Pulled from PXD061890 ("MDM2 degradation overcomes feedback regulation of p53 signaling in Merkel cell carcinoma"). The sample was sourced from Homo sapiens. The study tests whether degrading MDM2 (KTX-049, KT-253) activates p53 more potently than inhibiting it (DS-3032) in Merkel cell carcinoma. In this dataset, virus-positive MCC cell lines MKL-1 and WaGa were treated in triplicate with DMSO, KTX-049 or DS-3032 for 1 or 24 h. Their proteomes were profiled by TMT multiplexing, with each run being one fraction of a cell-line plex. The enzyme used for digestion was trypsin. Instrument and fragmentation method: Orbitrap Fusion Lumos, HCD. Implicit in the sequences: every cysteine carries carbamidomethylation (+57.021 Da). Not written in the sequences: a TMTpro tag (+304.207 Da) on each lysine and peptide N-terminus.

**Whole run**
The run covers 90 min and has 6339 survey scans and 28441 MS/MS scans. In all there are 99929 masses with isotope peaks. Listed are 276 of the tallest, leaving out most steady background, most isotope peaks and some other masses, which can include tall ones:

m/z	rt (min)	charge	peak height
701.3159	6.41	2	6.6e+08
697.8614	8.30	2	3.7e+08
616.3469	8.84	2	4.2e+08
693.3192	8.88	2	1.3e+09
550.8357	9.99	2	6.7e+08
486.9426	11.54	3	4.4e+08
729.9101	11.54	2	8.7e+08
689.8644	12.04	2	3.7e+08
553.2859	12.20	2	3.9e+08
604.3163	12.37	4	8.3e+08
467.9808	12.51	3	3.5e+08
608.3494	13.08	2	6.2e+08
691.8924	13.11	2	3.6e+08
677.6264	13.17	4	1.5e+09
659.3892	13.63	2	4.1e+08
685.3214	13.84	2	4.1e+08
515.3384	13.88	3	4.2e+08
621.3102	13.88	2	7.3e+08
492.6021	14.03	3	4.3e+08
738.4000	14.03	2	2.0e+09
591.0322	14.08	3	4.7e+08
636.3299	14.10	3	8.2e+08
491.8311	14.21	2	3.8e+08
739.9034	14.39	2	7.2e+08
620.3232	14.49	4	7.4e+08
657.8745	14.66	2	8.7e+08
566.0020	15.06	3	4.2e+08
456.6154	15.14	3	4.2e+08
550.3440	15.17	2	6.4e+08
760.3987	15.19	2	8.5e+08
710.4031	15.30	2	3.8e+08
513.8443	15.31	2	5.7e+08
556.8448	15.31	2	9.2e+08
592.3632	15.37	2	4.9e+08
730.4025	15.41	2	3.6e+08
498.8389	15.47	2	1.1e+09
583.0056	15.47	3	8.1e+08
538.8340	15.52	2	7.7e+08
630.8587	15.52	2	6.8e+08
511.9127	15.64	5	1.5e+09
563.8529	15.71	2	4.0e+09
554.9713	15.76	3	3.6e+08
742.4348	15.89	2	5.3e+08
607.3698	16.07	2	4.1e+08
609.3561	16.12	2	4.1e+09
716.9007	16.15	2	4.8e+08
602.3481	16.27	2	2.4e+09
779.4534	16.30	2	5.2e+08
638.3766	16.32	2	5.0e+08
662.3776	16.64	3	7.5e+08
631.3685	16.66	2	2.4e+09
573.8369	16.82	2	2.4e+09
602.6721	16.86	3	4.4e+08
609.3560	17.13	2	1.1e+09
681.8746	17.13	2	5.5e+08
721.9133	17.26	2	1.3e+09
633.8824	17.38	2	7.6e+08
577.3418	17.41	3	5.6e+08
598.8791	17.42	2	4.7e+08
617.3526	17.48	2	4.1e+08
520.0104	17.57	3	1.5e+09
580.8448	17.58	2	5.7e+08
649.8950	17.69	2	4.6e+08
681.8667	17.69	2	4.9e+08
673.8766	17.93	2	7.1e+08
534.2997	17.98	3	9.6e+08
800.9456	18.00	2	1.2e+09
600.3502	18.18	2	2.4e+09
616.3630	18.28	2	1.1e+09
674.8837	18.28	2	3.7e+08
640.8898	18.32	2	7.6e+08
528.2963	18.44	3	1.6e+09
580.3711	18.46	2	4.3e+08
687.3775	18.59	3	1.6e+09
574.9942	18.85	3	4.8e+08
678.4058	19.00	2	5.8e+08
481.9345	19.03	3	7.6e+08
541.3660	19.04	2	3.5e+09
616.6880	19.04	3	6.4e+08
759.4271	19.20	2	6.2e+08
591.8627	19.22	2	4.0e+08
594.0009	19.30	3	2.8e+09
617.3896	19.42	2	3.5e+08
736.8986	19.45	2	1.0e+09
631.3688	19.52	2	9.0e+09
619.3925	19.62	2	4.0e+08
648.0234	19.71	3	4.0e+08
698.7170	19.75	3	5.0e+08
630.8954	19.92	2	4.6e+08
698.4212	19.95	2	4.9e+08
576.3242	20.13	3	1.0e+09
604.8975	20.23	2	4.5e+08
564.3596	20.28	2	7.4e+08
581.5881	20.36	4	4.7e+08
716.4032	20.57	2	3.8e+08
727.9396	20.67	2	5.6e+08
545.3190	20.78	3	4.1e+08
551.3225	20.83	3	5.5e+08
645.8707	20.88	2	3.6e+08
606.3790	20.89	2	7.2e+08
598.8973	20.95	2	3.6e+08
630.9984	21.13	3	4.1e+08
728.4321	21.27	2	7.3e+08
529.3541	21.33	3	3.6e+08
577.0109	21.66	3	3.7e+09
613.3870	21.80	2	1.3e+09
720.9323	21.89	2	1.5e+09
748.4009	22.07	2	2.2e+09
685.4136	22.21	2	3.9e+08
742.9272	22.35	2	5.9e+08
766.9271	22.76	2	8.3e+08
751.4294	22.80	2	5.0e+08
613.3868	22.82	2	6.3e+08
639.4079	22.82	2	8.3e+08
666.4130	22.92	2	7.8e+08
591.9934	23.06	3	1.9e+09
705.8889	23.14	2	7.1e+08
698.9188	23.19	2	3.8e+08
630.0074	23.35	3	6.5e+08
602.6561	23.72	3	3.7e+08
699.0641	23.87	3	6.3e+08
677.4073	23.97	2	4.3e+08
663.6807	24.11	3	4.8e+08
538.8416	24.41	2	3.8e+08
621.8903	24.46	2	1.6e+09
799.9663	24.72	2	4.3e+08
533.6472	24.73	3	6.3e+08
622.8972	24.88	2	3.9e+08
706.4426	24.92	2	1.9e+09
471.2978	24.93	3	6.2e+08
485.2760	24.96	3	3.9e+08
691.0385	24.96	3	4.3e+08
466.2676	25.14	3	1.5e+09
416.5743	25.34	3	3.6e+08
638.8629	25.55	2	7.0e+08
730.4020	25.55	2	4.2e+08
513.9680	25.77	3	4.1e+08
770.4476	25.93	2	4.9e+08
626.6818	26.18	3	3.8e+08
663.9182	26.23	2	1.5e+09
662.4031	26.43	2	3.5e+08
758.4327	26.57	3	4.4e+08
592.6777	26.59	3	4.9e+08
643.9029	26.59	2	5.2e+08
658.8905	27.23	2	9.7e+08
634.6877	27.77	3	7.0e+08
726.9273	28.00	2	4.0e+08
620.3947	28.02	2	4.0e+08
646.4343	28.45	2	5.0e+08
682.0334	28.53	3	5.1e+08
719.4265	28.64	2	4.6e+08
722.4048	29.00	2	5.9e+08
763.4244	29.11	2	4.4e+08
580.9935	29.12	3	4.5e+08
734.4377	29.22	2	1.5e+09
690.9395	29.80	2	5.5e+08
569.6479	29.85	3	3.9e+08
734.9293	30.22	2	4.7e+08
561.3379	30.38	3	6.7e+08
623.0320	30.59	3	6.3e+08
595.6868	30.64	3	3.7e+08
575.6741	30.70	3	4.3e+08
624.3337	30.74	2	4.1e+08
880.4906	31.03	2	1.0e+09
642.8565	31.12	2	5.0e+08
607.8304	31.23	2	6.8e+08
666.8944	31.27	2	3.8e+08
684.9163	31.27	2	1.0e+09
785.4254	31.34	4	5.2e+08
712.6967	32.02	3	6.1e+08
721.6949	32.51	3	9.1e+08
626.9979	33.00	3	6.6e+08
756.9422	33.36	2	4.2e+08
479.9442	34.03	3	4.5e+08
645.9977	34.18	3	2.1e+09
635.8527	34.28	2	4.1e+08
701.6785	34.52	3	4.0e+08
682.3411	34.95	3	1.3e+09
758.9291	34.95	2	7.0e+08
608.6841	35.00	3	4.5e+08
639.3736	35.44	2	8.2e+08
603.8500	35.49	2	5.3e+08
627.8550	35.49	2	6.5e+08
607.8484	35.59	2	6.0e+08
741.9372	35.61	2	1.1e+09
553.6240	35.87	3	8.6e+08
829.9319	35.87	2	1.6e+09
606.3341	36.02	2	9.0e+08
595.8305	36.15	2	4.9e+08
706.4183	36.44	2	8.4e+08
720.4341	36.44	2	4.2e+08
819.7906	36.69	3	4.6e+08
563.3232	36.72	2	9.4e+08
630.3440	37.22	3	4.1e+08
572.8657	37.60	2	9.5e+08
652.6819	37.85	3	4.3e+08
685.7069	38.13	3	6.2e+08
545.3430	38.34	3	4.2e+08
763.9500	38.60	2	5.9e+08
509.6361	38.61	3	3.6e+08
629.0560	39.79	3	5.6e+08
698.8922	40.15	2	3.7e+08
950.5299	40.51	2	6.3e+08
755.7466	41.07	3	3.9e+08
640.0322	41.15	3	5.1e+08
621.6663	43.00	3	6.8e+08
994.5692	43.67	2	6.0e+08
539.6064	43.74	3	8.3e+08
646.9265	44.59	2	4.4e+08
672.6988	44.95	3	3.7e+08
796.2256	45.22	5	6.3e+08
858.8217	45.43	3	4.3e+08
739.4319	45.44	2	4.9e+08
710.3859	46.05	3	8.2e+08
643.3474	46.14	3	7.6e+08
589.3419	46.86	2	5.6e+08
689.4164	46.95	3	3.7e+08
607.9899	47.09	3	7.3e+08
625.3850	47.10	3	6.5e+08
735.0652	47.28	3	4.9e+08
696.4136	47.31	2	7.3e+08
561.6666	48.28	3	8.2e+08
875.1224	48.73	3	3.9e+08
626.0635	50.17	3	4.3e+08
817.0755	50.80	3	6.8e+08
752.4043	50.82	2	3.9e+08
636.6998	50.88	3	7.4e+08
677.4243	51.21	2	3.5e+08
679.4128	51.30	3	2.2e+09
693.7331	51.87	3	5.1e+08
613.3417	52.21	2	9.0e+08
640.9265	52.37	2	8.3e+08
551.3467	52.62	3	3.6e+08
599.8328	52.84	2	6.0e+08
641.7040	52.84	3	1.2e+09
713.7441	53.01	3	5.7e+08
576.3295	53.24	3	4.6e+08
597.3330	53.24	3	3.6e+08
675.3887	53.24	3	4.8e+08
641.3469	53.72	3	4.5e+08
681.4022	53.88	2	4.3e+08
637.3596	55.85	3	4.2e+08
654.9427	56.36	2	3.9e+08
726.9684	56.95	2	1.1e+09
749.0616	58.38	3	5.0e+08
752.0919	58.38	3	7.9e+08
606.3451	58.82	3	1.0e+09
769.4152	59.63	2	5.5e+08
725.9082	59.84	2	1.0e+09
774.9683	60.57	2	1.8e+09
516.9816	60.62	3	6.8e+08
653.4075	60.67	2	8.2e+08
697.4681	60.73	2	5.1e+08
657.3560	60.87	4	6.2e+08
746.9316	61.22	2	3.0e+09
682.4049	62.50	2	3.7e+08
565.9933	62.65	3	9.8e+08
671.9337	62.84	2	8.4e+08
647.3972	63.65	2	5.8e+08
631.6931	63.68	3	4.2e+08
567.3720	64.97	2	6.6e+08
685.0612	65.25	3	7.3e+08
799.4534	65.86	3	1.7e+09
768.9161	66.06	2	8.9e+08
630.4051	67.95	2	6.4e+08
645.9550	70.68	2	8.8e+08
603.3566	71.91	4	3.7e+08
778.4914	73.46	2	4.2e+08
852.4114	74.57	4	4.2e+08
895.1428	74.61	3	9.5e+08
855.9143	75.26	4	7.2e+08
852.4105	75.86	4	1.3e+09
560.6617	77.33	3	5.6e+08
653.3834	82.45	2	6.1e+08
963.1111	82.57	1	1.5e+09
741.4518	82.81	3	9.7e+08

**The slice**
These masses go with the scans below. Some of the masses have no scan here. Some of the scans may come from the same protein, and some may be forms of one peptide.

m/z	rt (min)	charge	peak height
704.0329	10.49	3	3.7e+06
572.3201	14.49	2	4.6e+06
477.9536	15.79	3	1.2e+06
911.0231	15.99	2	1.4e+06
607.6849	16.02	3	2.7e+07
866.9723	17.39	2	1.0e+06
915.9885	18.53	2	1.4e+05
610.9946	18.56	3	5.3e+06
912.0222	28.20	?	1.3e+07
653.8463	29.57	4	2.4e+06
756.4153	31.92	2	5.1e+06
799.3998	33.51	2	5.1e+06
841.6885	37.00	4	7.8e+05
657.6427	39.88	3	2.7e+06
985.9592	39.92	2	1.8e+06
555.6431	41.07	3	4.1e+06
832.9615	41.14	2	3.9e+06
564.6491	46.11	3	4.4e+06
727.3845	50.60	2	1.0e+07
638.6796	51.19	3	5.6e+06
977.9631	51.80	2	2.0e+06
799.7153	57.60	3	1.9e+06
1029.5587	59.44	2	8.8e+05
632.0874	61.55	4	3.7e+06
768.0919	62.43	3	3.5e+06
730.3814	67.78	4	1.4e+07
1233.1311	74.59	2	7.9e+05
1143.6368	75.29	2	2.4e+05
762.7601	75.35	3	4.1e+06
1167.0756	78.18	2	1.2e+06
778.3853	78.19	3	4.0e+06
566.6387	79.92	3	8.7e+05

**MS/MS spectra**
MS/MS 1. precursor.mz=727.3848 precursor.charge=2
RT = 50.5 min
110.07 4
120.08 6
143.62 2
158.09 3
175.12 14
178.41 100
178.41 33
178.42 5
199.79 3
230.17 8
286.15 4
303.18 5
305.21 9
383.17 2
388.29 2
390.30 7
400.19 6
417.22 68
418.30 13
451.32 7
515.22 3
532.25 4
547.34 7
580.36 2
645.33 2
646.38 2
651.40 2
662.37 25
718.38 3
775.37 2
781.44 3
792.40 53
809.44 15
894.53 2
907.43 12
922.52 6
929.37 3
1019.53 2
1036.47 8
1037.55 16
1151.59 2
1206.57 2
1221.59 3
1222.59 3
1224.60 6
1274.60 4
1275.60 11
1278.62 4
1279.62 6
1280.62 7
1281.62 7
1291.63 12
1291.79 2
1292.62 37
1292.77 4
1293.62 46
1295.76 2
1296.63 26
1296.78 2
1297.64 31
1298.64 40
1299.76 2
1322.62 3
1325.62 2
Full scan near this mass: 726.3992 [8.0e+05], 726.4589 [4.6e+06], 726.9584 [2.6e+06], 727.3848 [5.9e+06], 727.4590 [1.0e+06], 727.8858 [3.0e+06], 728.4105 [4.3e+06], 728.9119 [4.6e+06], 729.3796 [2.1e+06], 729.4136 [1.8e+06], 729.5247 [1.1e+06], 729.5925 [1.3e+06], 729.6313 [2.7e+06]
Putative IDs:
  LEDFLDNQR, 0.99
Protein: Serine/threonine-protein kinase N2 (PKN2, Q16513)
Identified fragments: {"120.08": "imm F", "158.09": "y1-NH3", "175.12": "y1", "286.15": "y2-NH3", "303.18": "y2", "305.21": "cleaved tag", "390.30": "a1", "400.19": "y3-NH3", "417.22": "y3", "418.30": "b1", "515.22": "y4-NH3", "532.25": "y4", "547.34": "b2", "645.33": "y5", "662.37": "b3", "718.38": "p-H2O^2+", "775.37": "y6-NH3", "781.44": "a4", "792.40": "y6", "809.44": "b4", "894.53": "a5", "907.43": "y7", "922.52": "b5", "1019.53": "b6-H2O", "1036.47": "y8", "1037.55": "b6", "1151.59": "b7"}

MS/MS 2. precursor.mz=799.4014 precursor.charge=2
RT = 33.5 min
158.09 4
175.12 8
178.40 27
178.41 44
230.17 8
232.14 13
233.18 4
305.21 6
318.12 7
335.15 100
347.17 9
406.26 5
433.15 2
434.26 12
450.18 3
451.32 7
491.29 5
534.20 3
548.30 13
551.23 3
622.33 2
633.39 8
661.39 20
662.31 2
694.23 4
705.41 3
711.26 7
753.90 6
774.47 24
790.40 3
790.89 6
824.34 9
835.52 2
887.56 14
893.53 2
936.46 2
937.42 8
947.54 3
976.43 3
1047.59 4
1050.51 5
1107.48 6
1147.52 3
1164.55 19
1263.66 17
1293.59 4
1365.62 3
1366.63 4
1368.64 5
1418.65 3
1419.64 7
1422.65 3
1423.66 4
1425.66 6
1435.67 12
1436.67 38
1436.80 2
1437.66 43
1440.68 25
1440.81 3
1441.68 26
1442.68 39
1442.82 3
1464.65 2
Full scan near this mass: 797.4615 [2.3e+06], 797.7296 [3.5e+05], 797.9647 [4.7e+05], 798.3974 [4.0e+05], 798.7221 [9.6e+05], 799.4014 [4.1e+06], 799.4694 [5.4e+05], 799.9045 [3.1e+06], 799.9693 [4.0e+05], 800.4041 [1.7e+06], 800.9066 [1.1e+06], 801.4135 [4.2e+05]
Putative IDs:
  ENILLCTDCR, 0.99
Protein: Arginine-glutamic acid dipeptide repeats protein (RERE, Q9P2R6)
Identified fragments: {"158.09": "y1-NH3", "175.12": "y1", "305.21": "cleaved tag", "318.12": "y2-NH3", "335.15": "y2", "406.26": "a1", "433.15": "y3-NH3", "434.26": "b1", "450.18": "y3", "534.20": "y4-NH3", "548.30": "b2", "551.23": "y4", "633.39": "a3", "661.39": "b3", "694.23": "y5-NH3", "711.26": "y5", "774.47": "b4", "790.40": "p-H2O^2+", "790.89": "p-NH3^2+", "824.34": "y6", "887.56": "b5", "937.42": "y7", "1047.59": "b6", "1050.51": "y8", "1147.52": "y9-NH3", "1164.55": "y9", "1263.66": "b8"}
Apparently also in the isolation window: WMGGAELSDDGR [z=2] - y2 232.14, y3 347.17, b2 622.33, y6 662.31, b6 936.46, y10 976.43, y11 1107.48, b10 1366.63

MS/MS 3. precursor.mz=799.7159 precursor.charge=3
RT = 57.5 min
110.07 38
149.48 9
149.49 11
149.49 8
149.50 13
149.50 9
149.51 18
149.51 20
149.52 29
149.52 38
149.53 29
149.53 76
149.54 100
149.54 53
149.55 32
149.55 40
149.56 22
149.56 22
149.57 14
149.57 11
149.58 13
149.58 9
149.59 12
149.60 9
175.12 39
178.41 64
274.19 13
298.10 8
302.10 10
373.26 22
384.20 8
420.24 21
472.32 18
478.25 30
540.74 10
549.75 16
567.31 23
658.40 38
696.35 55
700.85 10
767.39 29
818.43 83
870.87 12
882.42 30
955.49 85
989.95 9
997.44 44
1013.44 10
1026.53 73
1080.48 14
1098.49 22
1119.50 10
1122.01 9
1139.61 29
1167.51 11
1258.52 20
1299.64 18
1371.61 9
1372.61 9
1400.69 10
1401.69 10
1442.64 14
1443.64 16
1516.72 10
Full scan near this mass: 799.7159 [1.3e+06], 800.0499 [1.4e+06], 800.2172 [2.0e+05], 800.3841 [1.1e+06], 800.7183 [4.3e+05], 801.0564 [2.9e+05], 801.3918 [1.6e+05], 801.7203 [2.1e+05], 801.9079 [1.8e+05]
Putative IDs:
  DFEADDTCLAHCWVVVR, 0.99
Protein: Probable tRNA(His) guanylyltransferase (THG1L, Q9NWX6)
Identified fragments: {"110.07": "imm H", "175.12": "y1", "274.19": "y2", "298.10": "internal-HC", "302.10": "internal-ADD", "373.26": "y3", "420.24": "b1", "472.32": "y4", "478.25": "y7^2+", "567.31": "b2", "658.40": "y5", "696.35": "b3", "700.85": "y11^2+", "767.39": "b4", "818.43": "y6", "882.42": "b5", "955.49": "y7", "997.44": "b6", "1026.53": "y8", "1080.48": "b7-H2O", "1098.49": "b7", "1139.61": "y9", "1258.52": "b8", "1299.64": "y10", "1371.61": "b9", "1372.61": "b9 iso1", "1400.69": "y11", "1401.69": "y11 iso1", "1442.64": "b10", "1443.64": "b10 iso1"}

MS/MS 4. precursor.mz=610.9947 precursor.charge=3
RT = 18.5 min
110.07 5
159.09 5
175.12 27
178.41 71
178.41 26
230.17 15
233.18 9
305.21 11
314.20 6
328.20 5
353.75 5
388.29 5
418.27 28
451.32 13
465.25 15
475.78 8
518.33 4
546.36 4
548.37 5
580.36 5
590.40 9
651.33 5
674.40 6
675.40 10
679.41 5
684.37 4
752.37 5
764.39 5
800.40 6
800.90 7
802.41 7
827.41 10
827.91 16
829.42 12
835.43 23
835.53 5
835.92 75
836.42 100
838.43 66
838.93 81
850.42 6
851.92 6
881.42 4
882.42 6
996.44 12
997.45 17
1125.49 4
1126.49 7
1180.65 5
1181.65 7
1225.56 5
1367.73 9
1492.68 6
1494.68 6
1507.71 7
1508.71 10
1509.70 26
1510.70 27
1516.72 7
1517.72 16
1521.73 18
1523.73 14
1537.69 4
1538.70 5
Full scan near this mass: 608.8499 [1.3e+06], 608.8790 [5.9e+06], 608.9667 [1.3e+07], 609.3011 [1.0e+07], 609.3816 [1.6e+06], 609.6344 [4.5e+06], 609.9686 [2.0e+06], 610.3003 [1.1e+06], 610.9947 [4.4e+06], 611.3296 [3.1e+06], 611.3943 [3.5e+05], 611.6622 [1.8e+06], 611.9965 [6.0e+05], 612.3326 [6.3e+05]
Putative IDs:
  CWTEDEVKR, 0.90
Protein: Arginine-glutamic acid dipeptide repeats protein (RERE, Q9P2R6)
Identified fragments: {"159.09": "imm W", "175.12": "y1", "305.21": "cleaved tag", "353.75": "y3^2+", "418.27": "y4^2+", "465.25": "b1", "475.78": "y5^2+", "590.40": "y2-NH3", "651.33": "b2", "752.37": "b3", "835.53": "y4", "881.42": "b4", "996.44": "b5", "1125.49": "b6", "1180.65": "y7", "1181.65": "y7 iso1"}

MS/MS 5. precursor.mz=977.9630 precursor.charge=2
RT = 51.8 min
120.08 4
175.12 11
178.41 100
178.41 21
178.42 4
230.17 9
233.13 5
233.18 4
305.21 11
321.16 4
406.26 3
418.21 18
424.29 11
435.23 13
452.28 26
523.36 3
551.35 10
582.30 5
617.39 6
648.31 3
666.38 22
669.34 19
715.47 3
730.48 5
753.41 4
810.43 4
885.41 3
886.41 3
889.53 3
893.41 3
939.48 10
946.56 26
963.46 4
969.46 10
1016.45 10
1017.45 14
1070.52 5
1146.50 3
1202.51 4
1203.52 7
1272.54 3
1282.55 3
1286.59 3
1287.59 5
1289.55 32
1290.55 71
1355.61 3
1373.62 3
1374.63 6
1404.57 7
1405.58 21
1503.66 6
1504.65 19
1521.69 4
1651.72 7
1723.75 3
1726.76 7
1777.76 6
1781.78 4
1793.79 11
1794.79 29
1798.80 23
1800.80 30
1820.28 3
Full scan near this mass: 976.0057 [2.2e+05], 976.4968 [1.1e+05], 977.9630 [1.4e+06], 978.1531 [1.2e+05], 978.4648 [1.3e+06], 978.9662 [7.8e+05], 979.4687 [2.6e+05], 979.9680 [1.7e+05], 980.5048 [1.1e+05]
Putative IDs:
  FVDSGEMSESFPYR, 0.99
Protein: CREB-binding protein (CREBBP, Q92793)
Identified fragments: {"120.08": "imm F", "175.12": "y1", "305.21": "cleaved tag", "321.16": "y2-NH3", "418.21": "y3-NH3", "424.29": "a1", "435.23": "y3", "452.28": "b1", "523.36": "a2", "551.35": "b2", "582.30": "y4", "666.38": "b3", "669.34": "y5", "753.41": "b4", "810.43": "b5", "885.41": "y7", "939.48": "b6", "1016.45": "y8", "1070.52": "b7", "1202.51": "y10", "1286.59": "b9", "1289.55": "y11", "1355.61": "b10-H2O", "1373.62": "b10", "1404.57": "y12"}

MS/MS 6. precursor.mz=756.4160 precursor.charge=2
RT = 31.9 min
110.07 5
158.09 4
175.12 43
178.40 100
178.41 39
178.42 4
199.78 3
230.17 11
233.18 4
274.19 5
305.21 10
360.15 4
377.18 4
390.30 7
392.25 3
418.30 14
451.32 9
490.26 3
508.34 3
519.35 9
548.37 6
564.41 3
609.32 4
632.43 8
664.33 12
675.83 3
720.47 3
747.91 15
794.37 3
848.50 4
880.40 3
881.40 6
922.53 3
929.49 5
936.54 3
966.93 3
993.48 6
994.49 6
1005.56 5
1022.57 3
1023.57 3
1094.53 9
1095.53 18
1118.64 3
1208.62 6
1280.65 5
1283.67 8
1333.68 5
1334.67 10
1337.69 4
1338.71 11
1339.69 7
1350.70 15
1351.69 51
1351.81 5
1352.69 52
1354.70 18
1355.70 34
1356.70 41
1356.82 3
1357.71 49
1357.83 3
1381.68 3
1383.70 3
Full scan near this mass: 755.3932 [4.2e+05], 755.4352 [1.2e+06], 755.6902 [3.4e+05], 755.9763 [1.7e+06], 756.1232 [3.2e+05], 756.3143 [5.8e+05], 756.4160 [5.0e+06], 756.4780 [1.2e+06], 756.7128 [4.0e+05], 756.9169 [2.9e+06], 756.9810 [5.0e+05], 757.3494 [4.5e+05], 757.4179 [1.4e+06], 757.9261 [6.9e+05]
Putative IDs:
  LTISESSISDR, 0.99
Protein: RING finger and SPRY domain-containing protein 1 (RSPRY1, Q96DX4)
Identified fragments: {"158.09": "y1-NH3", "175.12": "y1", "305.21": "cleaved tag", "360.15": "y3-NH3", "377.18": "y3", "390.30": "a1", "418.30": "b1", "490.26": "y4", "519.35": "b2", "632.43": "b3", "664.33": "y6", "848.50": "b5", "880.40": "y8", "993.48": "y9", "994.49": "y9 iso1", "1022.57": "b7", "1023.57": "b7 iso1", "1094.53": "y10"}

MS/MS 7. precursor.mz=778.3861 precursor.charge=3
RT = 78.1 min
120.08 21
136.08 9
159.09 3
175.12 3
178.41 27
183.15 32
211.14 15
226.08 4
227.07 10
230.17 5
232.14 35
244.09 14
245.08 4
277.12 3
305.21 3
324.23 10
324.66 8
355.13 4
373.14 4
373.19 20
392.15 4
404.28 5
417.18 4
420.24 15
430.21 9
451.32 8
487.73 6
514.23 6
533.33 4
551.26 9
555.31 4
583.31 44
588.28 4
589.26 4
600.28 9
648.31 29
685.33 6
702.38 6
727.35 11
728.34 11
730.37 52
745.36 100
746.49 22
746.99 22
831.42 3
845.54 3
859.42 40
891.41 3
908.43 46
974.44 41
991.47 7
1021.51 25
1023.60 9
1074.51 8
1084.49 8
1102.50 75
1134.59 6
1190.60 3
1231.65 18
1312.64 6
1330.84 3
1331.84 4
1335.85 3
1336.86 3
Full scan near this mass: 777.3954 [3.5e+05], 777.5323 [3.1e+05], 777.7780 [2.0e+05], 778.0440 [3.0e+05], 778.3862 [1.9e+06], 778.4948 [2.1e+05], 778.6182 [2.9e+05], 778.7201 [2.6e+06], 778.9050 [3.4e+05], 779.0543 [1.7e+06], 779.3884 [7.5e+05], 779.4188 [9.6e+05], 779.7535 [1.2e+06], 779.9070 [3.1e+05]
Putative IDs:
  DYFEDQPLLYPPGFDGR, 0.99
Protein: Probable tRNA(His) guanylyltransferase (THG1L, Q9NWX6)
Identified fragments: {"120.08": "imm F", "136.08": "imm Y", "175.12": "y1", "183.15": "internal-PL-CO", "211.14": "internal-PL", "227.07": "internal-ED-H2O", "232.14": "y2", "244.09": "internal-DQ", "245.08": "internal-ED", "277.12": "internal-FE", "305.21": "cleaved tag", "324.23": "internal-PLL", "324.66": "y6^2+", "355.13": "internal-EDQ-H2O", "373.14": "internal-EDQ", "373.19": "y7^2+", "392.15": "internal-FED", "417.18": "internal-PGFD", "420.24": "b1", "514.23": "internal-PPGFD", "551.26": "y5", "555.31": "a2", "583.31": "b2", "648.31": "y6", "702.38": "a3", "727.35": "y7-H2O", "728.34": "y7-NH3", "730.37": "b3", "745.36": "y7", "831.42": "a4", "859.42": "b4", "908.43": "y8", "974.44": "b5", "1021.51": "y9", "1074.51": "a6", "1084.49": "b6-H2O", "1102.50": "b6", "1134.59": "y10", "1231.65": "y11", "1312.64": "b8"}

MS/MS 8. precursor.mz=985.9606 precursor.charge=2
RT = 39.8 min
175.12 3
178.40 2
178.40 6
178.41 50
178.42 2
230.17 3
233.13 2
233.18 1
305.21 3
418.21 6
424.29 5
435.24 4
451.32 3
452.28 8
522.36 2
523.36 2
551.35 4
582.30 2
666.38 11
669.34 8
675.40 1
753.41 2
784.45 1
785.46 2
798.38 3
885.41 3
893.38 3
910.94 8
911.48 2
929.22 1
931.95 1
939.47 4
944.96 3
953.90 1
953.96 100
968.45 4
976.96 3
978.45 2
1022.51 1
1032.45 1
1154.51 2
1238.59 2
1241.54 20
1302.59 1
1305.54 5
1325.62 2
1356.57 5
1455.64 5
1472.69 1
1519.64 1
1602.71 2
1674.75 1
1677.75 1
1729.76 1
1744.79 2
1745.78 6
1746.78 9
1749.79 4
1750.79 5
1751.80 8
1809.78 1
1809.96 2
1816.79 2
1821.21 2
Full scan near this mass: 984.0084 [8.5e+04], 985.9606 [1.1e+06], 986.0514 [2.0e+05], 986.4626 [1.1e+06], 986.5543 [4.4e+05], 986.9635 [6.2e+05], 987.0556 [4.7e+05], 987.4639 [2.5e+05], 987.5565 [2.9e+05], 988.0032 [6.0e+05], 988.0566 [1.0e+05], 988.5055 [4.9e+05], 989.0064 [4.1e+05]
Against scan 5, this peptide measures about 16.00 Da heavier. Recurring here: scan 5's b3, b4, b6, y1, y3, y4, y5 and y7. Moved by the same mass: scan 5's b9 to 1302.59, y8 to 1032.45, y11 to 1305.54.
Putative IDs:
  FVDSGEM[+15.9949]SESFPYR, 0.99
Protein: CREB-binding protein (CREBBP, Q92793)
Identified fragments: {"175.12": "y1", "305.21": "cleaved tag", "418.21": "y3-NH3", "424.29": "a1", "435.24": "y3", "452.28": "b1", "523.36": "a2", "551.35": "b2", "582.30": "y4", "666.38": "b3", "669.34": "y5", "753.41": "b4", "798.38": "y6", "885.41": "y7", "911.48": "a6", "939.47": "b6", "953.96": "p-CH4SO^2+", "968.45": "y8-CH4SO", "976.96": "p-H2O^2+", "1022.51": "b7-CH4SO", "1032.45": "y8", "1154.51": "y10-CH4SO", "1238.59": "b9-CH4SO", "1241.54": "y11-CH4SO", "1302.59": "b9", "1305.54": "y11", "1325.62": "b10-CH4SO", "1356.57": "y12-CH4SO", "1455.64": "y13-CH4SO", "1472.69": "b11-CH4SO", "1519.64": "y13"}

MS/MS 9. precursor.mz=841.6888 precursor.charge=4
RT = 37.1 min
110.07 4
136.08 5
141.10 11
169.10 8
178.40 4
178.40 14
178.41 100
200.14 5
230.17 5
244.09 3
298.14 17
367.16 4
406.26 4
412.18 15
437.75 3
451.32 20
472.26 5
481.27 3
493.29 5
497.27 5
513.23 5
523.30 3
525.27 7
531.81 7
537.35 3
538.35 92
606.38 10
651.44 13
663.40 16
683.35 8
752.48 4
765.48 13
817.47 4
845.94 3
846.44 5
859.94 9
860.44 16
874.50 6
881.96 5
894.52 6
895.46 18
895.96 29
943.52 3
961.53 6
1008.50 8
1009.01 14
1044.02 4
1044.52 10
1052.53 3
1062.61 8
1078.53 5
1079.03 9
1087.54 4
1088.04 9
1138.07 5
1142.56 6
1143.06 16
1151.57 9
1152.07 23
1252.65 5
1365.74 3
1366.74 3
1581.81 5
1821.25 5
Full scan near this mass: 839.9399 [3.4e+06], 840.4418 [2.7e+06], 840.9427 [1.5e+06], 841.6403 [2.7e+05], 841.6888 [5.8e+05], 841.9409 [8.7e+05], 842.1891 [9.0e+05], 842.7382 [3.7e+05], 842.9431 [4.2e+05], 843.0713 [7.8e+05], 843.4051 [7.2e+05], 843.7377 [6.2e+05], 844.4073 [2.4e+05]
Putative IDs:
  TSLGPGGSYQISEHAPEASQPAENISK, 0.99
Protein: A-kinase-interacting protein 1 (AKIP1, Q9NQ31)
Identified fragments: {"110.07": "imm H", "136.08": "imm Y", "141.10": "internal-AP-CO", "169.10": "internal-AP", "244.09": "internal-EN", "298.14": "internal-APE", "406.26": "b1", "412.18": "internal-PAEN", "451.32": "y1", "493.29": "b2", "513.23": "internal-PEASQ", "523.30": "y7-NH3^2+", "525.27": "internal-PAENI", "531.81": "y7^2+", "538.35": "y2", "606.38": "b3", "651.44": "y3", "663.40": "b4", "765.48": "y4", "817.47": "b6", "859.94": "b14^2+", "860.44": "b14^2+ iso1", "874.50": "b7", "894.52": "y5", "895.46": "b15^2+", "895.96": "b15^2+ iso1", "943.52": "b8-H2O", "961.53": "b8", "1008.50": "b17^2+", "1009.01": "b17^2+ iso1", "1044.02": "b18^2+", "1062.61": "y7", "1078.53": "b19-H2O^2+", "1079.03": "b19-NH3^2+", "1087.54": "b19^2+", "1142.56": "b20-H2O^2+", "1143.06": "b20-NH3^2+", "1151.57": "b20^2+", "1152.07": "b20^2+ iso1", "1252.65": "b10", "1365.74": "b11", "1366.74": "b11 iso1", "1581.81": "b13"}

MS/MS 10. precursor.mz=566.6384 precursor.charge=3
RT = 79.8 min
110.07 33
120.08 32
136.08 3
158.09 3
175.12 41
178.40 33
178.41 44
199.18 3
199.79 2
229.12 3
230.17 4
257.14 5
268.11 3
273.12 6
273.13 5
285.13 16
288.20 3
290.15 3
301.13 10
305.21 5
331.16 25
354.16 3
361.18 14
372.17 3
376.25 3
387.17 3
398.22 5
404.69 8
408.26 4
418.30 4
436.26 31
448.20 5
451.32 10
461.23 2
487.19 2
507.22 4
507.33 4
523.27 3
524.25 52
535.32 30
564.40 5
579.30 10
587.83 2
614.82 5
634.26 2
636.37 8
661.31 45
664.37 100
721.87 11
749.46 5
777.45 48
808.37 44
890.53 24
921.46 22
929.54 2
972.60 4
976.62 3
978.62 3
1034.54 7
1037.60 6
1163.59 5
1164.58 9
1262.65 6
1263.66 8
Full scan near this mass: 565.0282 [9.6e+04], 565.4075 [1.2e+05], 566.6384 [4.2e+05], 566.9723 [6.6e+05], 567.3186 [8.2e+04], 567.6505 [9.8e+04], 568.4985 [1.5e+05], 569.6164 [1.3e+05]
Putative IDs:
  MVEILFHYADR, 0.99
Protein: Vacuolar protein sorting-associated protein 8 homolog (VPS8, Q8N3P4)
Identified fragments: {"110.07": "imm H", "120.08": "imm F", "136.08": "imm Y", "158.09": "y1-NH3", "175.12": "y1", "229.12": "internal-VE", "257.14": "internal-FH-CO", "273.12": "y2-NH3", "273.13": "internal-HY-CO", "285.13": "internal-FH", "290.15": "y2", "301.13": "internal-HY", "305.21": "cleaved tag", "331.16": "y5^2+", "361.18": "y3", "372.17": "internal-HYA", "398.22": "internal-LFH", "404.69": "y6^2+", "408.26": "a1", "436.26": "b1", "448.20": "internal-FHY", "461.23": "y7^2+", "487.19": "internal-HYAD", "507.22": "y4-NH3", "507.33": "a2", "524.25": "y4", "535.32": "b2", "587.83": "b7^2+", "636.37": "a3", "661.31": "y5", "664.37": "b3", "749.46": "a4", "777.45": "b4", "808.37": "y6", "890.53": "b5", "921.46": "y7", "1034.54": "y8", "1037.60": "b6", "1163.59": "y9", "1262.65": "y10", "1263.66": "y10 iso1"}

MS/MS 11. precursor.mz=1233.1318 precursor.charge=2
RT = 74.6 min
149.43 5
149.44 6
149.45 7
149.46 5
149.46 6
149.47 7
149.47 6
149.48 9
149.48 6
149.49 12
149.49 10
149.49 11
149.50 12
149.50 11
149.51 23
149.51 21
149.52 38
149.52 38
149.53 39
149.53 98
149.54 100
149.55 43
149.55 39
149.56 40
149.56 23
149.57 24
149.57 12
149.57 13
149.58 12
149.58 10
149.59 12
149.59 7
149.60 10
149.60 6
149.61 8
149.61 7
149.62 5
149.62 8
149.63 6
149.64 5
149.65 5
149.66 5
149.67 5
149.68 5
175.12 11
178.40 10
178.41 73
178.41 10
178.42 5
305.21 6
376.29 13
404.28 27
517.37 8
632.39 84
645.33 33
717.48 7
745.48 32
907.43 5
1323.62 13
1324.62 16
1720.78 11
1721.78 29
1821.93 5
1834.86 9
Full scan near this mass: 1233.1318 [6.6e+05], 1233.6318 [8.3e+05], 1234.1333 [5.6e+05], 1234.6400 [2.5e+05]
Putative IDs:
  VLDIPGQDSETVFDIQNDR, 0.90
Protein: Serine/threonine-protein kinase N2 (PKN2, Q16513)
Identified fragments: {"175.12": "y1", "305.21": "cleaved tag", "376.29": "a1", "404.28": "b1", "517.37": "b2", "632.39": "b3", "645.33": "y5", "717.48": "a4", "745.48": "b4", "907.43": "y7", "1323.62": "y11", "1324.62": "y11 iso1", "1720.78": "y15"}

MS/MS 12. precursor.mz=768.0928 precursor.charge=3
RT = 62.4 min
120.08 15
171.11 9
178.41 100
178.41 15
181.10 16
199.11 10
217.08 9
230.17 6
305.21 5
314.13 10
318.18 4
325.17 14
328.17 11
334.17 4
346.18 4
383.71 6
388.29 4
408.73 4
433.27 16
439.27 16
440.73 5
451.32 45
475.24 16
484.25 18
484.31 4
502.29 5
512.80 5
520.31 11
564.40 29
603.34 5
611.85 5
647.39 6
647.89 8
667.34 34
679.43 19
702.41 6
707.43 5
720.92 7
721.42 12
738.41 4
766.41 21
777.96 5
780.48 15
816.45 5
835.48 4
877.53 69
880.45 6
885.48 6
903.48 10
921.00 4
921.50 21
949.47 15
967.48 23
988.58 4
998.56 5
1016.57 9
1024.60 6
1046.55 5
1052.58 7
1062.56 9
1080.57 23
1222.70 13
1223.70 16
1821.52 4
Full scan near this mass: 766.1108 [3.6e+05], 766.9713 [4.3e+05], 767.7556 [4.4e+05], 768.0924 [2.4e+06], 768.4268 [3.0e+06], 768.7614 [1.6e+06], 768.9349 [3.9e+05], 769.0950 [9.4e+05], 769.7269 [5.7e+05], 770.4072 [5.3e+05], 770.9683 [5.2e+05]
Putative IDs:
  QSM[+15.9949]VNSLPTFPTDIK, 0.99
Protein: CREB-binding protein (CREBBP, Q92793)
Identified fragments: {"120.08": "imm F", "171.11": "internal-PT-CO", "181.10": "internal-PT-H2O", "199.11": "internal-PT", "217.08": "internal-TD", "305.21": "cleaved tag", "314.13": "internal-PTD", "328.17": "internal-PTF-H2O", "346.18": "internal-PTF", "433.27": "b1", "439.27": "y5^2+", "451.32": "y1", "502.29": "b2-H2O", "512.80": "y6^2+", "520.31": "b2", "564.40": "y2", "603.34": "y8-NH3^2+", "611.85": "y8^2+", "667.34": "b3", "679.43": "y3", "702.41": "b4-CH4SO", "738.41": "a4", "766.41": "b4", "780.48": "y4", "816.45": "b5-CH4SO", "877.53": "y5", "880.45": "b5", "903.48": "b6-CH4SO", "949.47": "b6-H2O", "967.48": "b6", "1016.57": "b7-CH4SO", "1024.60": "y6", "1052.58": "a7", "1062.56": "b7-H2O", "1080.57": "b7", "1222.70": "y8", "1223.70": "y8 iso1"}

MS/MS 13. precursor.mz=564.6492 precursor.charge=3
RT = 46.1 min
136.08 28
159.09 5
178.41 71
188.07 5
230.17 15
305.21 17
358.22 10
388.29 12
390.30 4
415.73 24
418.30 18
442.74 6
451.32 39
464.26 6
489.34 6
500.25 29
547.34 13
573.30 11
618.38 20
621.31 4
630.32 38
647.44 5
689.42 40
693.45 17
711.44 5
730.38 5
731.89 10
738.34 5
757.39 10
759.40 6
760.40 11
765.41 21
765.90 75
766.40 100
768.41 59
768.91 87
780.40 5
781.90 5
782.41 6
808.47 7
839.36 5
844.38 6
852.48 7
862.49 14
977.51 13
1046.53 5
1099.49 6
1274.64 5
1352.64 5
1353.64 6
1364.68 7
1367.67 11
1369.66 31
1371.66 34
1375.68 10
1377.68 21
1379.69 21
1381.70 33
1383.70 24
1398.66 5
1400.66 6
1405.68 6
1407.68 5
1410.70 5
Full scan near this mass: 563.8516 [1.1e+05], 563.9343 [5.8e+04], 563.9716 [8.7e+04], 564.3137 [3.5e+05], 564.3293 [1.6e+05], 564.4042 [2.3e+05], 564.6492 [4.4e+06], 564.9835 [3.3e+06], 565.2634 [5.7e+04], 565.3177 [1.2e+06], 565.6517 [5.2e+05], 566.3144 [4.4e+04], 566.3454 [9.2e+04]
Putative IDs:
  LEVTDDLEK and a sodium ion in place of a proton (+21.982 Da), position not fixed by the fragments, 0.40
Protein: Protein phosphatase 1A (PPM1A, P35813), if the peptide is right
Identified fragments: {"305.21": "cleaved tag", "390.30": "a1", "415.73": "y4^2+", "418.30": "b1", "451.32": "y1", "547.34": "b2", "573.30": "y7^2+", "693.45": "y3", "862.49": "b5", "1046.53": "y6", "1274.64": "y8"}

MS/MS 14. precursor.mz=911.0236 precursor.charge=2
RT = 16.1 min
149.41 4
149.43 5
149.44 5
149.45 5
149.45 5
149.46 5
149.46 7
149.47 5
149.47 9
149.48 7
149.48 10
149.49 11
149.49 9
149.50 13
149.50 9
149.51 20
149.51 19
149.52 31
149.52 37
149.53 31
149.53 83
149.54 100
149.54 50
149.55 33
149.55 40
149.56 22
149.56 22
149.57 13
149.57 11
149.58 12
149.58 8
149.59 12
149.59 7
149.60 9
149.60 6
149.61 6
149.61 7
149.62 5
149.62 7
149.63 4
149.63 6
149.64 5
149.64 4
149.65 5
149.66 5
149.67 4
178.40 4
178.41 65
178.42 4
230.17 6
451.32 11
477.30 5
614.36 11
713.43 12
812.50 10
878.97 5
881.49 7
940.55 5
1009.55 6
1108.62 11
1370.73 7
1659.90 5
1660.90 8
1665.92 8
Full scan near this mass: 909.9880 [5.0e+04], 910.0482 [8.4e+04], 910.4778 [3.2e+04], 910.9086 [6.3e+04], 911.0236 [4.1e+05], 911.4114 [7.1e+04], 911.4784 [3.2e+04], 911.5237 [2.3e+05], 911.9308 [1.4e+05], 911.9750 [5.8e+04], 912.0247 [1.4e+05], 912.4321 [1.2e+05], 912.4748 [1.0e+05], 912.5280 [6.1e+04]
Putative IDs:
  ATHVVQSEVDK, 0.90
Protein: ELMO domain-containing protein 2 (ELMOD2, Q8IZ81)
Identified fragments: {"451.32": "y1", "477.30": "b2", "614.36": "b3", "713.43": "b4", "812.50": "b5", "881.49": "y5", "940.55": "b6", "1009.55": "y6", "1108.62": "y7", "1370.73": "b10"}

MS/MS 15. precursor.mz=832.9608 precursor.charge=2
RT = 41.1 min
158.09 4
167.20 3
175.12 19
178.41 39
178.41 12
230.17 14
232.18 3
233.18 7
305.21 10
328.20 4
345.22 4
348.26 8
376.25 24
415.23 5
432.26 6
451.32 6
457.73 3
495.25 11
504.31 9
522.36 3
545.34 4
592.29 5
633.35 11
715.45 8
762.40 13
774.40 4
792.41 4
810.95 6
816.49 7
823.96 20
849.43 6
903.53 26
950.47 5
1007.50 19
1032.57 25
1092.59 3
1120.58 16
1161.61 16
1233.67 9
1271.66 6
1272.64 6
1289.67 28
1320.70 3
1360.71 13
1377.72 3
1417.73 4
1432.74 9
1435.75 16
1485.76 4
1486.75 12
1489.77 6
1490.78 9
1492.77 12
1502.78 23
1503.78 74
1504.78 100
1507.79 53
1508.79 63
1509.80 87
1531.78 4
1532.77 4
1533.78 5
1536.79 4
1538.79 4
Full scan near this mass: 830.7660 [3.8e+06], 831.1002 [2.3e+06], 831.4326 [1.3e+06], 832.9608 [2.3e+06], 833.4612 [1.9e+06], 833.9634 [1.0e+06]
Putative IDs:
  AQEESTGLLSGLR, 0.99
Protein: General transcription factor IIH subunit 4 (GTF2H4, Q92759)
Identified fragments: {"158.09": "y1-NH3", "175.12": "y1", "305.21": "cleaved tag", "328.20": "y3-NH3", "345.22": "y3", "348.26": "a1", "376.25": "b1", "415.23": "y4-NH3", "432.26": "y4", "504.31": "b2", "545.34": "y5", "633.35": "b3", "715.45": "y7", "762.40": "b4", "816.49": "y8", "823.96": "p-H2O^2+", "849.43": "b5", "903.53": "y9", "950.47": "b6", "1007.50": "b7", "1032.57": "y10", "1092.59": "a8", "1120.58": "b8", "1161.61": "y11", "1233.67": "b9", "1271.66": "y12-H2O", "1272.64": "y12-NH3", "1289.67": "y12", "1320.70": "b10", "1377.72": "b11"}

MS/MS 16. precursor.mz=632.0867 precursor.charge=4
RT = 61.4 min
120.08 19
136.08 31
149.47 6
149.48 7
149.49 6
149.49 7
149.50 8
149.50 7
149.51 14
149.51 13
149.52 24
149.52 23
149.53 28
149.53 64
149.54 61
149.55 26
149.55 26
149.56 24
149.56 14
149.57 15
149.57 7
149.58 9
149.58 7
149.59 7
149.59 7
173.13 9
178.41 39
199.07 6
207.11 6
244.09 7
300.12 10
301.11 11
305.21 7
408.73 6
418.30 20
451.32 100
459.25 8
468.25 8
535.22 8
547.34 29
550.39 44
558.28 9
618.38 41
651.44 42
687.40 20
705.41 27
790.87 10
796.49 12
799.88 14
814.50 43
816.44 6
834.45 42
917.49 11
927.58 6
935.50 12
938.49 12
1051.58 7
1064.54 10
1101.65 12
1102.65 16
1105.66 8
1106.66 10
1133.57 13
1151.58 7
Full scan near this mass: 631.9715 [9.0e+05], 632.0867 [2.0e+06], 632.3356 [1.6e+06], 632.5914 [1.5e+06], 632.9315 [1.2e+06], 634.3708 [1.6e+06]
Putative IDs:
  LEASETESFGNEIYTVK, 0.99
Protein: mRNA cap guanine-N(7) methyltransferase (RNMT, O43148)
Identified fragments: {"120.08": "imm F", "136.08": "imm Y", "244.09": "internal-NE", "301.11": "internal-GNE", "305.21": "cleaved tag", "418.30": "b1", "451.32": "y1", "547.34": "b2", "550.39": "y2", "618.38": "b3", "651.44": "y3", "687.40": "b4-H2O", "705.41": "b4", "796.49": "y4-H2O", "814.50": "y4", "816.44": "b5-H2O", "834.45": "b5", "917.49": "b6-H2O", "927.58": "y5", "935.50": "b6", "1064.54": "b7", "1133.57": "b8-H2O", "1151.58": "b8"}

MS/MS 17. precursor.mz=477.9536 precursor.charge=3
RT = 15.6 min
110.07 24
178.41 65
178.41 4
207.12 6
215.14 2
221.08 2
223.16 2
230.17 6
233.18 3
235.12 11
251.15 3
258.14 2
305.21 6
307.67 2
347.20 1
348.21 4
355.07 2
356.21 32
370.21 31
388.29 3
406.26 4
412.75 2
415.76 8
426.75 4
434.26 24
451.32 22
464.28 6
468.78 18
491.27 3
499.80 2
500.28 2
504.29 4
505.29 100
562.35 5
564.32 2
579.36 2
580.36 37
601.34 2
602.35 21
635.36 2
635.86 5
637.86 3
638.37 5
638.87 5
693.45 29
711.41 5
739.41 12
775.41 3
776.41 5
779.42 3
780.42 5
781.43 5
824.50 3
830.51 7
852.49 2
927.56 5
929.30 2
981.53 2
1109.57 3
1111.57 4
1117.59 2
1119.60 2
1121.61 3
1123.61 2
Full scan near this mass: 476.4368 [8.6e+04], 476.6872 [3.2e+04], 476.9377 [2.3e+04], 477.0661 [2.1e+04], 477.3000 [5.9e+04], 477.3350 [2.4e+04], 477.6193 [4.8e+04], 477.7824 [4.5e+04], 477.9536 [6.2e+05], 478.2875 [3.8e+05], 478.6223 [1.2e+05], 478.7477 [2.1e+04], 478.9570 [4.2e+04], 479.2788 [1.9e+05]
Putative IDs:
  EAPHLEK, 0.99
Protein: A-kinase-interacting protein 1 (AKIP1, Q9NQ31)
Identified fragments: {"110.07": "imm H", "207.12": "internal-PH-CO", "223.16": "internal-HL-CO", "235.12": "internal-PH", "251.15": "internal-HL", "305.21": "cleaved tag", "370.21": "b4^2+", "406.26": "a1", "415.76": "y4^2+", "426.75": "b5^2+", "434.26": "b1", "451.32": "y1", "464.28": "y5^2+", "491.27": "b6^2+", "499.80": "y6^2+", "505.29": "b2", "562.35": "y2-H2O", "580.36": "y2", "602.35": "b3", "693.45": "y3", "711.41": "a4", "739.41": "b4", "824.50": "a5", "830.51": "y4", "852.49": "b5", "927.56": "y5", "981.53": "b6"}

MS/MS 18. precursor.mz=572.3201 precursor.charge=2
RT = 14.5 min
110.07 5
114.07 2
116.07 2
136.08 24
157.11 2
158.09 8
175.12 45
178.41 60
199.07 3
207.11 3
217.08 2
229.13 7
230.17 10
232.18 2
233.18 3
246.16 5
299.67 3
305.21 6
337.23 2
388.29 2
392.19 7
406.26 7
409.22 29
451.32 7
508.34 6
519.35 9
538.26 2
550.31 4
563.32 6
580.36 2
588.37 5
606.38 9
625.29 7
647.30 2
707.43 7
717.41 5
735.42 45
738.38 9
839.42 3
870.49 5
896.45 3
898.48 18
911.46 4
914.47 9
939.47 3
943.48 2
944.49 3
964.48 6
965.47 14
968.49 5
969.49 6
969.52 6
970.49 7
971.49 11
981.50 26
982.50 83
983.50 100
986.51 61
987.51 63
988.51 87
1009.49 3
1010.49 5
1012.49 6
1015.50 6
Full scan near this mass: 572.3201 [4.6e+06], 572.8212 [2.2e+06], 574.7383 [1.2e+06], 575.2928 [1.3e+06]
Putative IDs:
  TLSEYAR, 0.99
Protein: Arginine-glutamic acid dipeptide repeats protein (RERE, Q9P2R6) (or a close relative)
Identified fragments: {"136.08": "imm Y", "157.11": "y1-H2O", "158.09": "y1-NH3", "175.12": "y1", "229.13": "y2-NH3", "246.16": "y2", "305.21": "cleaved tag", "392.19": "y3-NH3", "406.26": "b1", "409.22": "y3", "519.35": "b2", "538.26": "y4", "563.32": "p-H2O^2+", "588.37": "b3-H2O", "606.38": "b3", "625.29": "y5", "707.43": "a4", "717.41": "b4-H2O", "735.42": "b4", "738.38": "y6", "870.49": "a5", "898.48": "b5", "969.52": "b6"}

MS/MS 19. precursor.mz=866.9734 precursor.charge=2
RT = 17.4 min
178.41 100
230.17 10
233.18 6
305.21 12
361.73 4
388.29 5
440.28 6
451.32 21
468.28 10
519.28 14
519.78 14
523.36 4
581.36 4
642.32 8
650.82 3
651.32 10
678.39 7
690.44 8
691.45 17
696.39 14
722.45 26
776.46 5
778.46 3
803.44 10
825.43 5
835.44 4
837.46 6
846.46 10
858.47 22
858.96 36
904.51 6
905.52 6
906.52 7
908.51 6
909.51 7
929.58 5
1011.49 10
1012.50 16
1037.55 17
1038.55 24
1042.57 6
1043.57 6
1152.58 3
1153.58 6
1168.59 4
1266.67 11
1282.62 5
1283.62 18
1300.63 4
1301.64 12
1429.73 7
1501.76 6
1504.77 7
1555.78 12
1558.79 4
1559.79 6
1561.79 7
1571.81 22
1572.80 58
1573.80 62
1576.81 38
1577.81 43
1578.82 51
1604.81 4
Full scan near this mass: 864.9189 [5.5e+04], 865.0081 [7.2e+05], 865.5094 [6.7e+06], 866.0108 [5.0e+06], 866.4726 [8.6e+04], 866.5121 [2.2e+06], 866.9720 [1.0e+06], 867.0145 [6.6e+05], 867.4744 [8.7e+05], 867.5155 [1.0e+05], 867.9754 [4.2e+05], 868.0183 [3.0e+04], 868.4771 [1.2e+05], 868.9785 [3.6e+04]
Putative IDs:
  YLDEADRDK, 0.99
Protein: High mobility group protein 20A (HMG20A, Q9NP66)
Identified fragments: {"305.21": "cleaved tag", "440.28": "a1", "451.32": "y1", "468.28": "b1", "519.28": "y6^2+", "519.78": "y6^2+ iso1", "581.36": "b2", "696.39": "b3", "722.45": "y3", "825.43": "b4", "908.51": "y5", "909.51": "y5 iso1", "1011.49": "b6", "1037.55": "y6", "1152.58": "y7", "1282.62": "b8"}

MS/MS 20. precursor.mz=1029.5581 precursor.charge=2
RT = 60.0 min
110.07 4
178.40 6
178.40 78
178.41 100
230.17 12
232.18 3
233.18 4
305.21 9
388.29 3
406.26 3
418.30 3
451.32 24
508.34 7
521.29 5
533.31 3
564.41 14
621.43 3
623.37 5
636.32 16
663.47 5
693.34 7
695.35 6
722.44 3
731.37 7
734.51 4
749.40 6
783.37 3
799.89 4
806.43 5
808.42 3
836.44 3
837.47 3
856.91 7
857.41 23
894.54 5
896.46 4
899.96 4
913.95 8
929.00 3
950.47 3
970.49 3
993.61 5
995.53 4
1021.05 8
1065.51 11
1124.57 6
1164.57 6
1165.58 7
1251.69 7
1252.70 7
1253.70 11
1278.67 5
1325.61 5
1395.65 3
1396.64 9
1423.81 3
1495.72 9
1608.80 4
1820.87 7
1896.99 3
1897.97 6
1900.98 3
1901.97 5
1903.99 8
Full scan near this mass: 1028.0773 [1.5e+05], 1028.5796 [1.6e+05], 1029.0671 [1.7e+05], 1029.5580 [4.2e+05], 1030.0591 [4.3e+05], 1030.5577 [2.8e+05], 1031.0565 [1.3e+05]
Putative IDs:
  TDDLSNDVCAVLK, 0.99
Protein: Serine/threonine-protein kinase N2 (PKN2, Q16513)
Identified fragments: {"305.21": "cleaved tag", "406.26": "b1", "451.32": "y1", "521.29": "b2", "564.41": "y2", "636.32": "b3", "663.47": "y3", "734.51": "y4", "749.40": "b4", "836.44": "b5", "894.54": "y5", "950.47": "b6", "993.61": "y6", "1021.05": "p-NH3^2+", "1065.51": "b7", "1164.57": "b8", "1165.58": "b8 iso1", "1395.65": "b10"}

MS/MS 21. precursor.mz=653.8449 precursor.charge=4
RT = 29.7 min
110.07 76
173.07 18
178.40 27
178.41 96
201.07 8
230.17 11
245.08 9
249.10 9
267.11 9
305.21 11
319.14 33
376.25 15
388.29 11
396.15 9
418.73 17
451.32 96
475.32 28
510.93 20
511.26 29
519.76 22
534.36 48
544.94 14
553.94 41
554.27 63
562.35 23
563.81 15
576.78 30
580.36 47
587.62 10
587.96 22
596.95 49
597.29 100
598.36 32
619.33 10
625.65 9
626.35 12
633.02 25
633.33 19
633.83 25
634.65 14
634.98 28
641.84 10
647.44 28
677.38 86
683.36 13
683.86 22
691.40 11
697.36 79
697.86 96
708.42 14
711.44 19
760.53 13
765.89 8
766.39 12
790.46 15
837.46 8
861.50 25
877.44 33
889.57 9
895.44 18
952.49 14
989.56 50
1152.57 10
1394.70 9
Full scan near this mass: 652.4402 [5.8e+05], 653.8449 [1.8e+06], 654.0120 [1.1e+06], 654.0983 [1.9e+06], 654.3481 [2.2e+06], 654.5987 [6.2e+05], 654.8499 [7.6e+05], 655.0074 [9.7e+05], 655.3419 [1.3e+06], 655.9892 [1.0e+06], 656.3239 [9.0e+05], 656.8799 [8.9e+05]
Putative IDs:
  RPYDSDNLQHEELLM[+15.9949]K, 0.99
Protein: ELMO domain-containing protein 2 (ELMOD2, Q8IZ81)
Identified fragments: {"110.07": "imm H", "305.21": "cleaved tag", "396.15": "internal-HEE", "418.73": "b4^2+", "451.32": "y1", "510.93": "b10^3+", "511.26": "b10^3+ iso1", "519.76": "b6^2+", "534.36": "y2-CH4SO", "553.94": "b11^3+", "554.27": "b11^3+ iso1", "576.78": "b7^2+", "596.95": "b12^3+", "597.29": "b12^3+ iso1", "598.36": "y2", "633.33": "b8^2+", "633.83": "b8^2+ iso1", "634.65": "b13^3+", "634.98": "b13^3+ iso1", "647.44": "y3-CH4SO", "697.36": "b9^2+", "697.86": "b9^2+ iso1", "711.44": "y3", "760.53": "y4-CH4SO", "765.89": "b10^2+", "766.39": "b10^2+ iso1", "889.57": "y5-CH4SO", "1152.57": "b7"}

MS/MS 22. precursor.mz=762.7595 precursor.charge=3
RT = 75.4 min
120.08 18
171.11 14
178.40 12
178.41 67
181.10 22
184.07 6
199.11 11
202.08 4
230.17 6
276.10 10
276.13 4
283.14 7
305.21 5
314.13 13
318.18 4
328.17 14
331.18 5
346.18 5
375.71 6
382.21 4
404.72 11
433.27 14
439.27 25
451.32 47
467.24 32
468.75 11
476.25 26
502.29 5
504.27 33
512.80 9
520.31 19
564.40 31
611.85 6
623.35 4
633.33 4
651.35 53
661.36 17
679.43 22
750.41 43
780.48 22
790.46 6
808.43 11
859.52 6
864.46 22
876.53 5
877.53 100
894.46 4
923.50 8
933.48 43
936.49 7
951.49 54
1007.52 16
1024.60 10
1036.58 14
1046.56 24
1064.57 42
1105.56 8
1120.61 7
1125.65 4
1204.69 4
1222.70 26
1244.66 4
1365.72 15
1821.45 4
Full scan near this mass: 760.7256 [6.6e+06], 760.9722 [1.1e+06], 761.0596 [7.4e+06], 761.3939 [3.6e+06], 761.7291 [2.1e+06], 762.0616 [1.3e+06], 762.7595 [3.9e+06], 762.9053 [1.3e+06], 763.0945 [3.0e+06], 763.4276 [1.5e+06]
Against scan 12, this peptide measures about 16.00 Da lighter. Recurring here: that scan's y3, y4, y5, y5^2+, y6, y6^2+, y8 and y8^2+. Moved by the same mass: scan 12's b3 to 651.35, b4 to 750.41, b5 to 864.46, b6 to 951.49, b7 to 1064.57.
Putative IDs:
  QSMVNSLPTFPTDIK, 0.99
Protein: CREB-binding protein (CREBBP, Q92793)
Identified fragments: {"120.08": "imm F", "171.11": "internal-PT-CO", "181.10": "internal-PT-H2O", "184.07": "internal-NS-H2O", "199.11": "internal-PT", "202.08": "internal-NS", "305.21": "cleaved tag", "314.13": "internal-PTD", "328.17": "internal-PTF-H2O", "346.18": "internal-PTF", "433.27": "b1", "439.27": "y5^2+", "451.32": "y1", "502.29": "b2-H2O", "512.80": "y6^2+", "520.31": "b2", "564.40": "y2", "611.85": "y8^2+", "623.35": "a3", "633.33": "b3-H2O", "651.35": "b3", "679.43": "y3", "750.41": "b4", "780.48": "y4", "859.52": "y5-H2O", "864.46": "b5", "877.53": "y5", "923.50": "a6", "933.48": "b6-H2O", "951.49": "b6", "1024.60": "y6", "1036.58": "a7", "1046.56": "b7-H2O", "1064.57": "b7", "1125.65": "y7", "1204.69": "y8-H2O", "1222.70": "y8", "1244.66": "b9-H2O"}

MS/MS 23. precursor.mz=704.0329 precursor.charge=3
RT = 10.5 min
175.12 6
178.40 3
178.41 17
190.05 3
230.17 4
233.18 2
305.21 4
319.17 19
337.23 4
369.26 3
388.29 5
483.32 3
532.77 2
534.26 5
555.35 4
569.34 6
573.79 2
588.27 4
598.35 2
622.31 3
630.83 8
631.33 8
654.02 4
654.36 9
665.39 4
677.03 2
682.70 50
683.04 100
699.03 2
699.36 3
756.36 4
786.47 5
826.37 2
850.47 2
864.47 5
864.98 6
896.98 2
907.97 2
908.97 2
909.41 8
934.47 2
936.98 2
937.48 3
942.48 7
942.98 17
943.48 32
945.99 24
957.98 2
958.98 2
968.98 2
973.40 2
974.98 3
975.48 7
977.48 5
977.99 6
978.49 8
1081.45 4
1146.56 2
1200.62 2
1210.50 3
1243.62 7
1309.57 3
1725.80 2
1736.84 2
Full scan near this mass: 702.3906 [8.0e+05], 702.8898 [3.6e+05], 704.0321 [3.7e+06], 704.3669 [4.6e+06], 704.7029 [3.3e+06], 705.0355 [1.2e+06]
Putative IDs:
  KVEGDM[+15.9949]YESANSR, 0.90
Protein: CREB-binding protein (CREBBP, Q92793)
Identified fragments: {"175.12": "y1", "305.21": "cleaved tag", "369.26": "b1^2+", "483.32": "b3^2+", "534.26": "y5", "569.34": "b5^2+", "826.37": "y7", "909.41": "y8-CH4SO", "973.40": "y8", "1081.45": "y10-CH4SO", "1210.50": "y11-CH4SO", "1309.57": "y12-CH4SO"}

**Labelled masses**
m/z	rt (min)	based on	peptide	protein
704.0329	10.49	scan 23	KVEGDM[+15.9949]YESANSR	CREBBP
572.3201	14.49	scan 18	TLSEYAR	RERE (or a close relative)
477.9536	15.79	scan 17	EAPHLEK	AKIP1
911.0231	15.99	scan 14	ATHVVQSEVDK	ELMOD2
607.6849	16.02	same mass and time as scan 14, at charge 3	ATHVVQSEVDK	ELMOD2
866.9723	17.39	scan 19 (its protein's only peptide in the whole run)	YLDEADRDK	HMG20A (rests on one peptide)
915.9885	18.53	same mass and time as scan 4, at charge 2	CWTEDEVKR	RERE
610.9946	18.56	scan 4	CWTEDEVKR	RERE
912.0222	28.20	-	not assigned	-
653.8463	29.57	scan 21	RPYDSDNLQHEELLM[+15.9949]K	ELMOD2
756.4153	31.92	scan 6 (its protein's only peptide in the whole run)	LTISESSISDR	RSPRY1 (rests on one peptide)
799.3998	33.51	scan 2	ENILLCTDCR	RERE
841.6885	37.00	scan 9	TSLGPGGSYQISEHAPEASQPAENISK	AKIP1
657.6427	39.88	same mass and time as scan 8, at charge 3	FVDSGEM[+15.9949]SESFPYR	CREBBP
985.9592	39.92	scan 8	FVDSGEM[+15.9949]SESFPYR	CREBBP
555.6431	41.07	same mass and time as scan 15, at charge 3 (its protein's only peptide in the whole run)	AQEESTGLLSGLR	GTF2H4 (rests on one peptide)
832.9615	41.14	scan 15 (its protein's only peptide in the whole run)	AQEESTGLLSGLR	GTF2H4 (rests on one peptide)
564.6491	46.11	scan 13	LEVTDDLEK with a sodium ion in place of a proton (+21.982 Da) (unlocalised) (only a guess)	PPM1A, if the peptide is right
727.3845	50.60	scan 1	LEDFLDNQR	PKN2
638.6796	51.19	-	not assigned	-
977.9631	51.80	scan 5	FVDSGEMSESFPYR	CREBBP
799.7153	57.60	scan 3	DFEADDTCLAHCWVVVR	THG1L
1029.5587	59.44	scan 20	TDDLSNDVCAVLK	PKN2
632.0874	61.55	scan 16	LEASETESFGNEIYTVK	RNMT
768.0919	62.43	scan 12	QSM[+15.9949]VNSLPTFPTDIK	CREBBP
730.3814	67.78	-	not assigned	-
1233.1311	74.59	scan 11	VLDIPGQDSETVFDIQNDR	PKN2
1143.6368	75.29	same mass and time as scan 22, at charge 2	QSMVNSLPTFPTDIK	CREBBP
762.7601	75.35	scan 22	QSMVNSLPTFPTDIK	CREBBP
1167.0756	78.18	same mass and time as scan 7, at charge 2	DYFEDQPLLYPPGFDGR	THG1L
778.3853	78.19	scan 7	DYFEDQPLLYPPGFDGR	THG1L
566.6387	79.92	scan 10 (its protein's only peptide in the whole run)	MVEILFHYADR	VPS8 (rests on one peptide)

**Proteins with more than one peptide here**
- Scans 1, 11 and 20: 3 peptides of Serine/threonine-protein kinase N2 (PKN2, Q16513). These scans cover residues 386-398, 451-459 and 595-613 of its 984 residues.
- Scans 2, 4 and 18: 3 peptides of Arginine-glutamic acid dipeptide repeats protein (RERE, Q9P2R6). These scans cover residues 395-403, 524-533 and 1255-1261 of its 1566 residues. 1 of the peptides could also come from a close relative.
- Scans 3 and 7: 2 peptides of Probable tRNA(His) guanylyltransferase (THG1L, Q9NWX6). These scans cover residues 40-56 and 143-159 of its 298 residues.
- Scans 5, 8, 12, 22 and 23: 3 peptides of CREB-binding protein (CREBBP, Q92793). These scans cover residues 301-315, 635-647 and 1379-1392 of its 2442 residues.
- Scans 9 and 17: 2 peptides of A-kinase-interacting protein 1 (AKIP1, Q9NQ31). These scans cover residues 55-61 and 143-169 of its 210 residues.
- Scans 14 and 21: 2 peptides of ELMO domain-containing protein 2 (ELMOD2, Q8IZ81). These scans cover residues 62-72 and 118-133 of its 293 residues.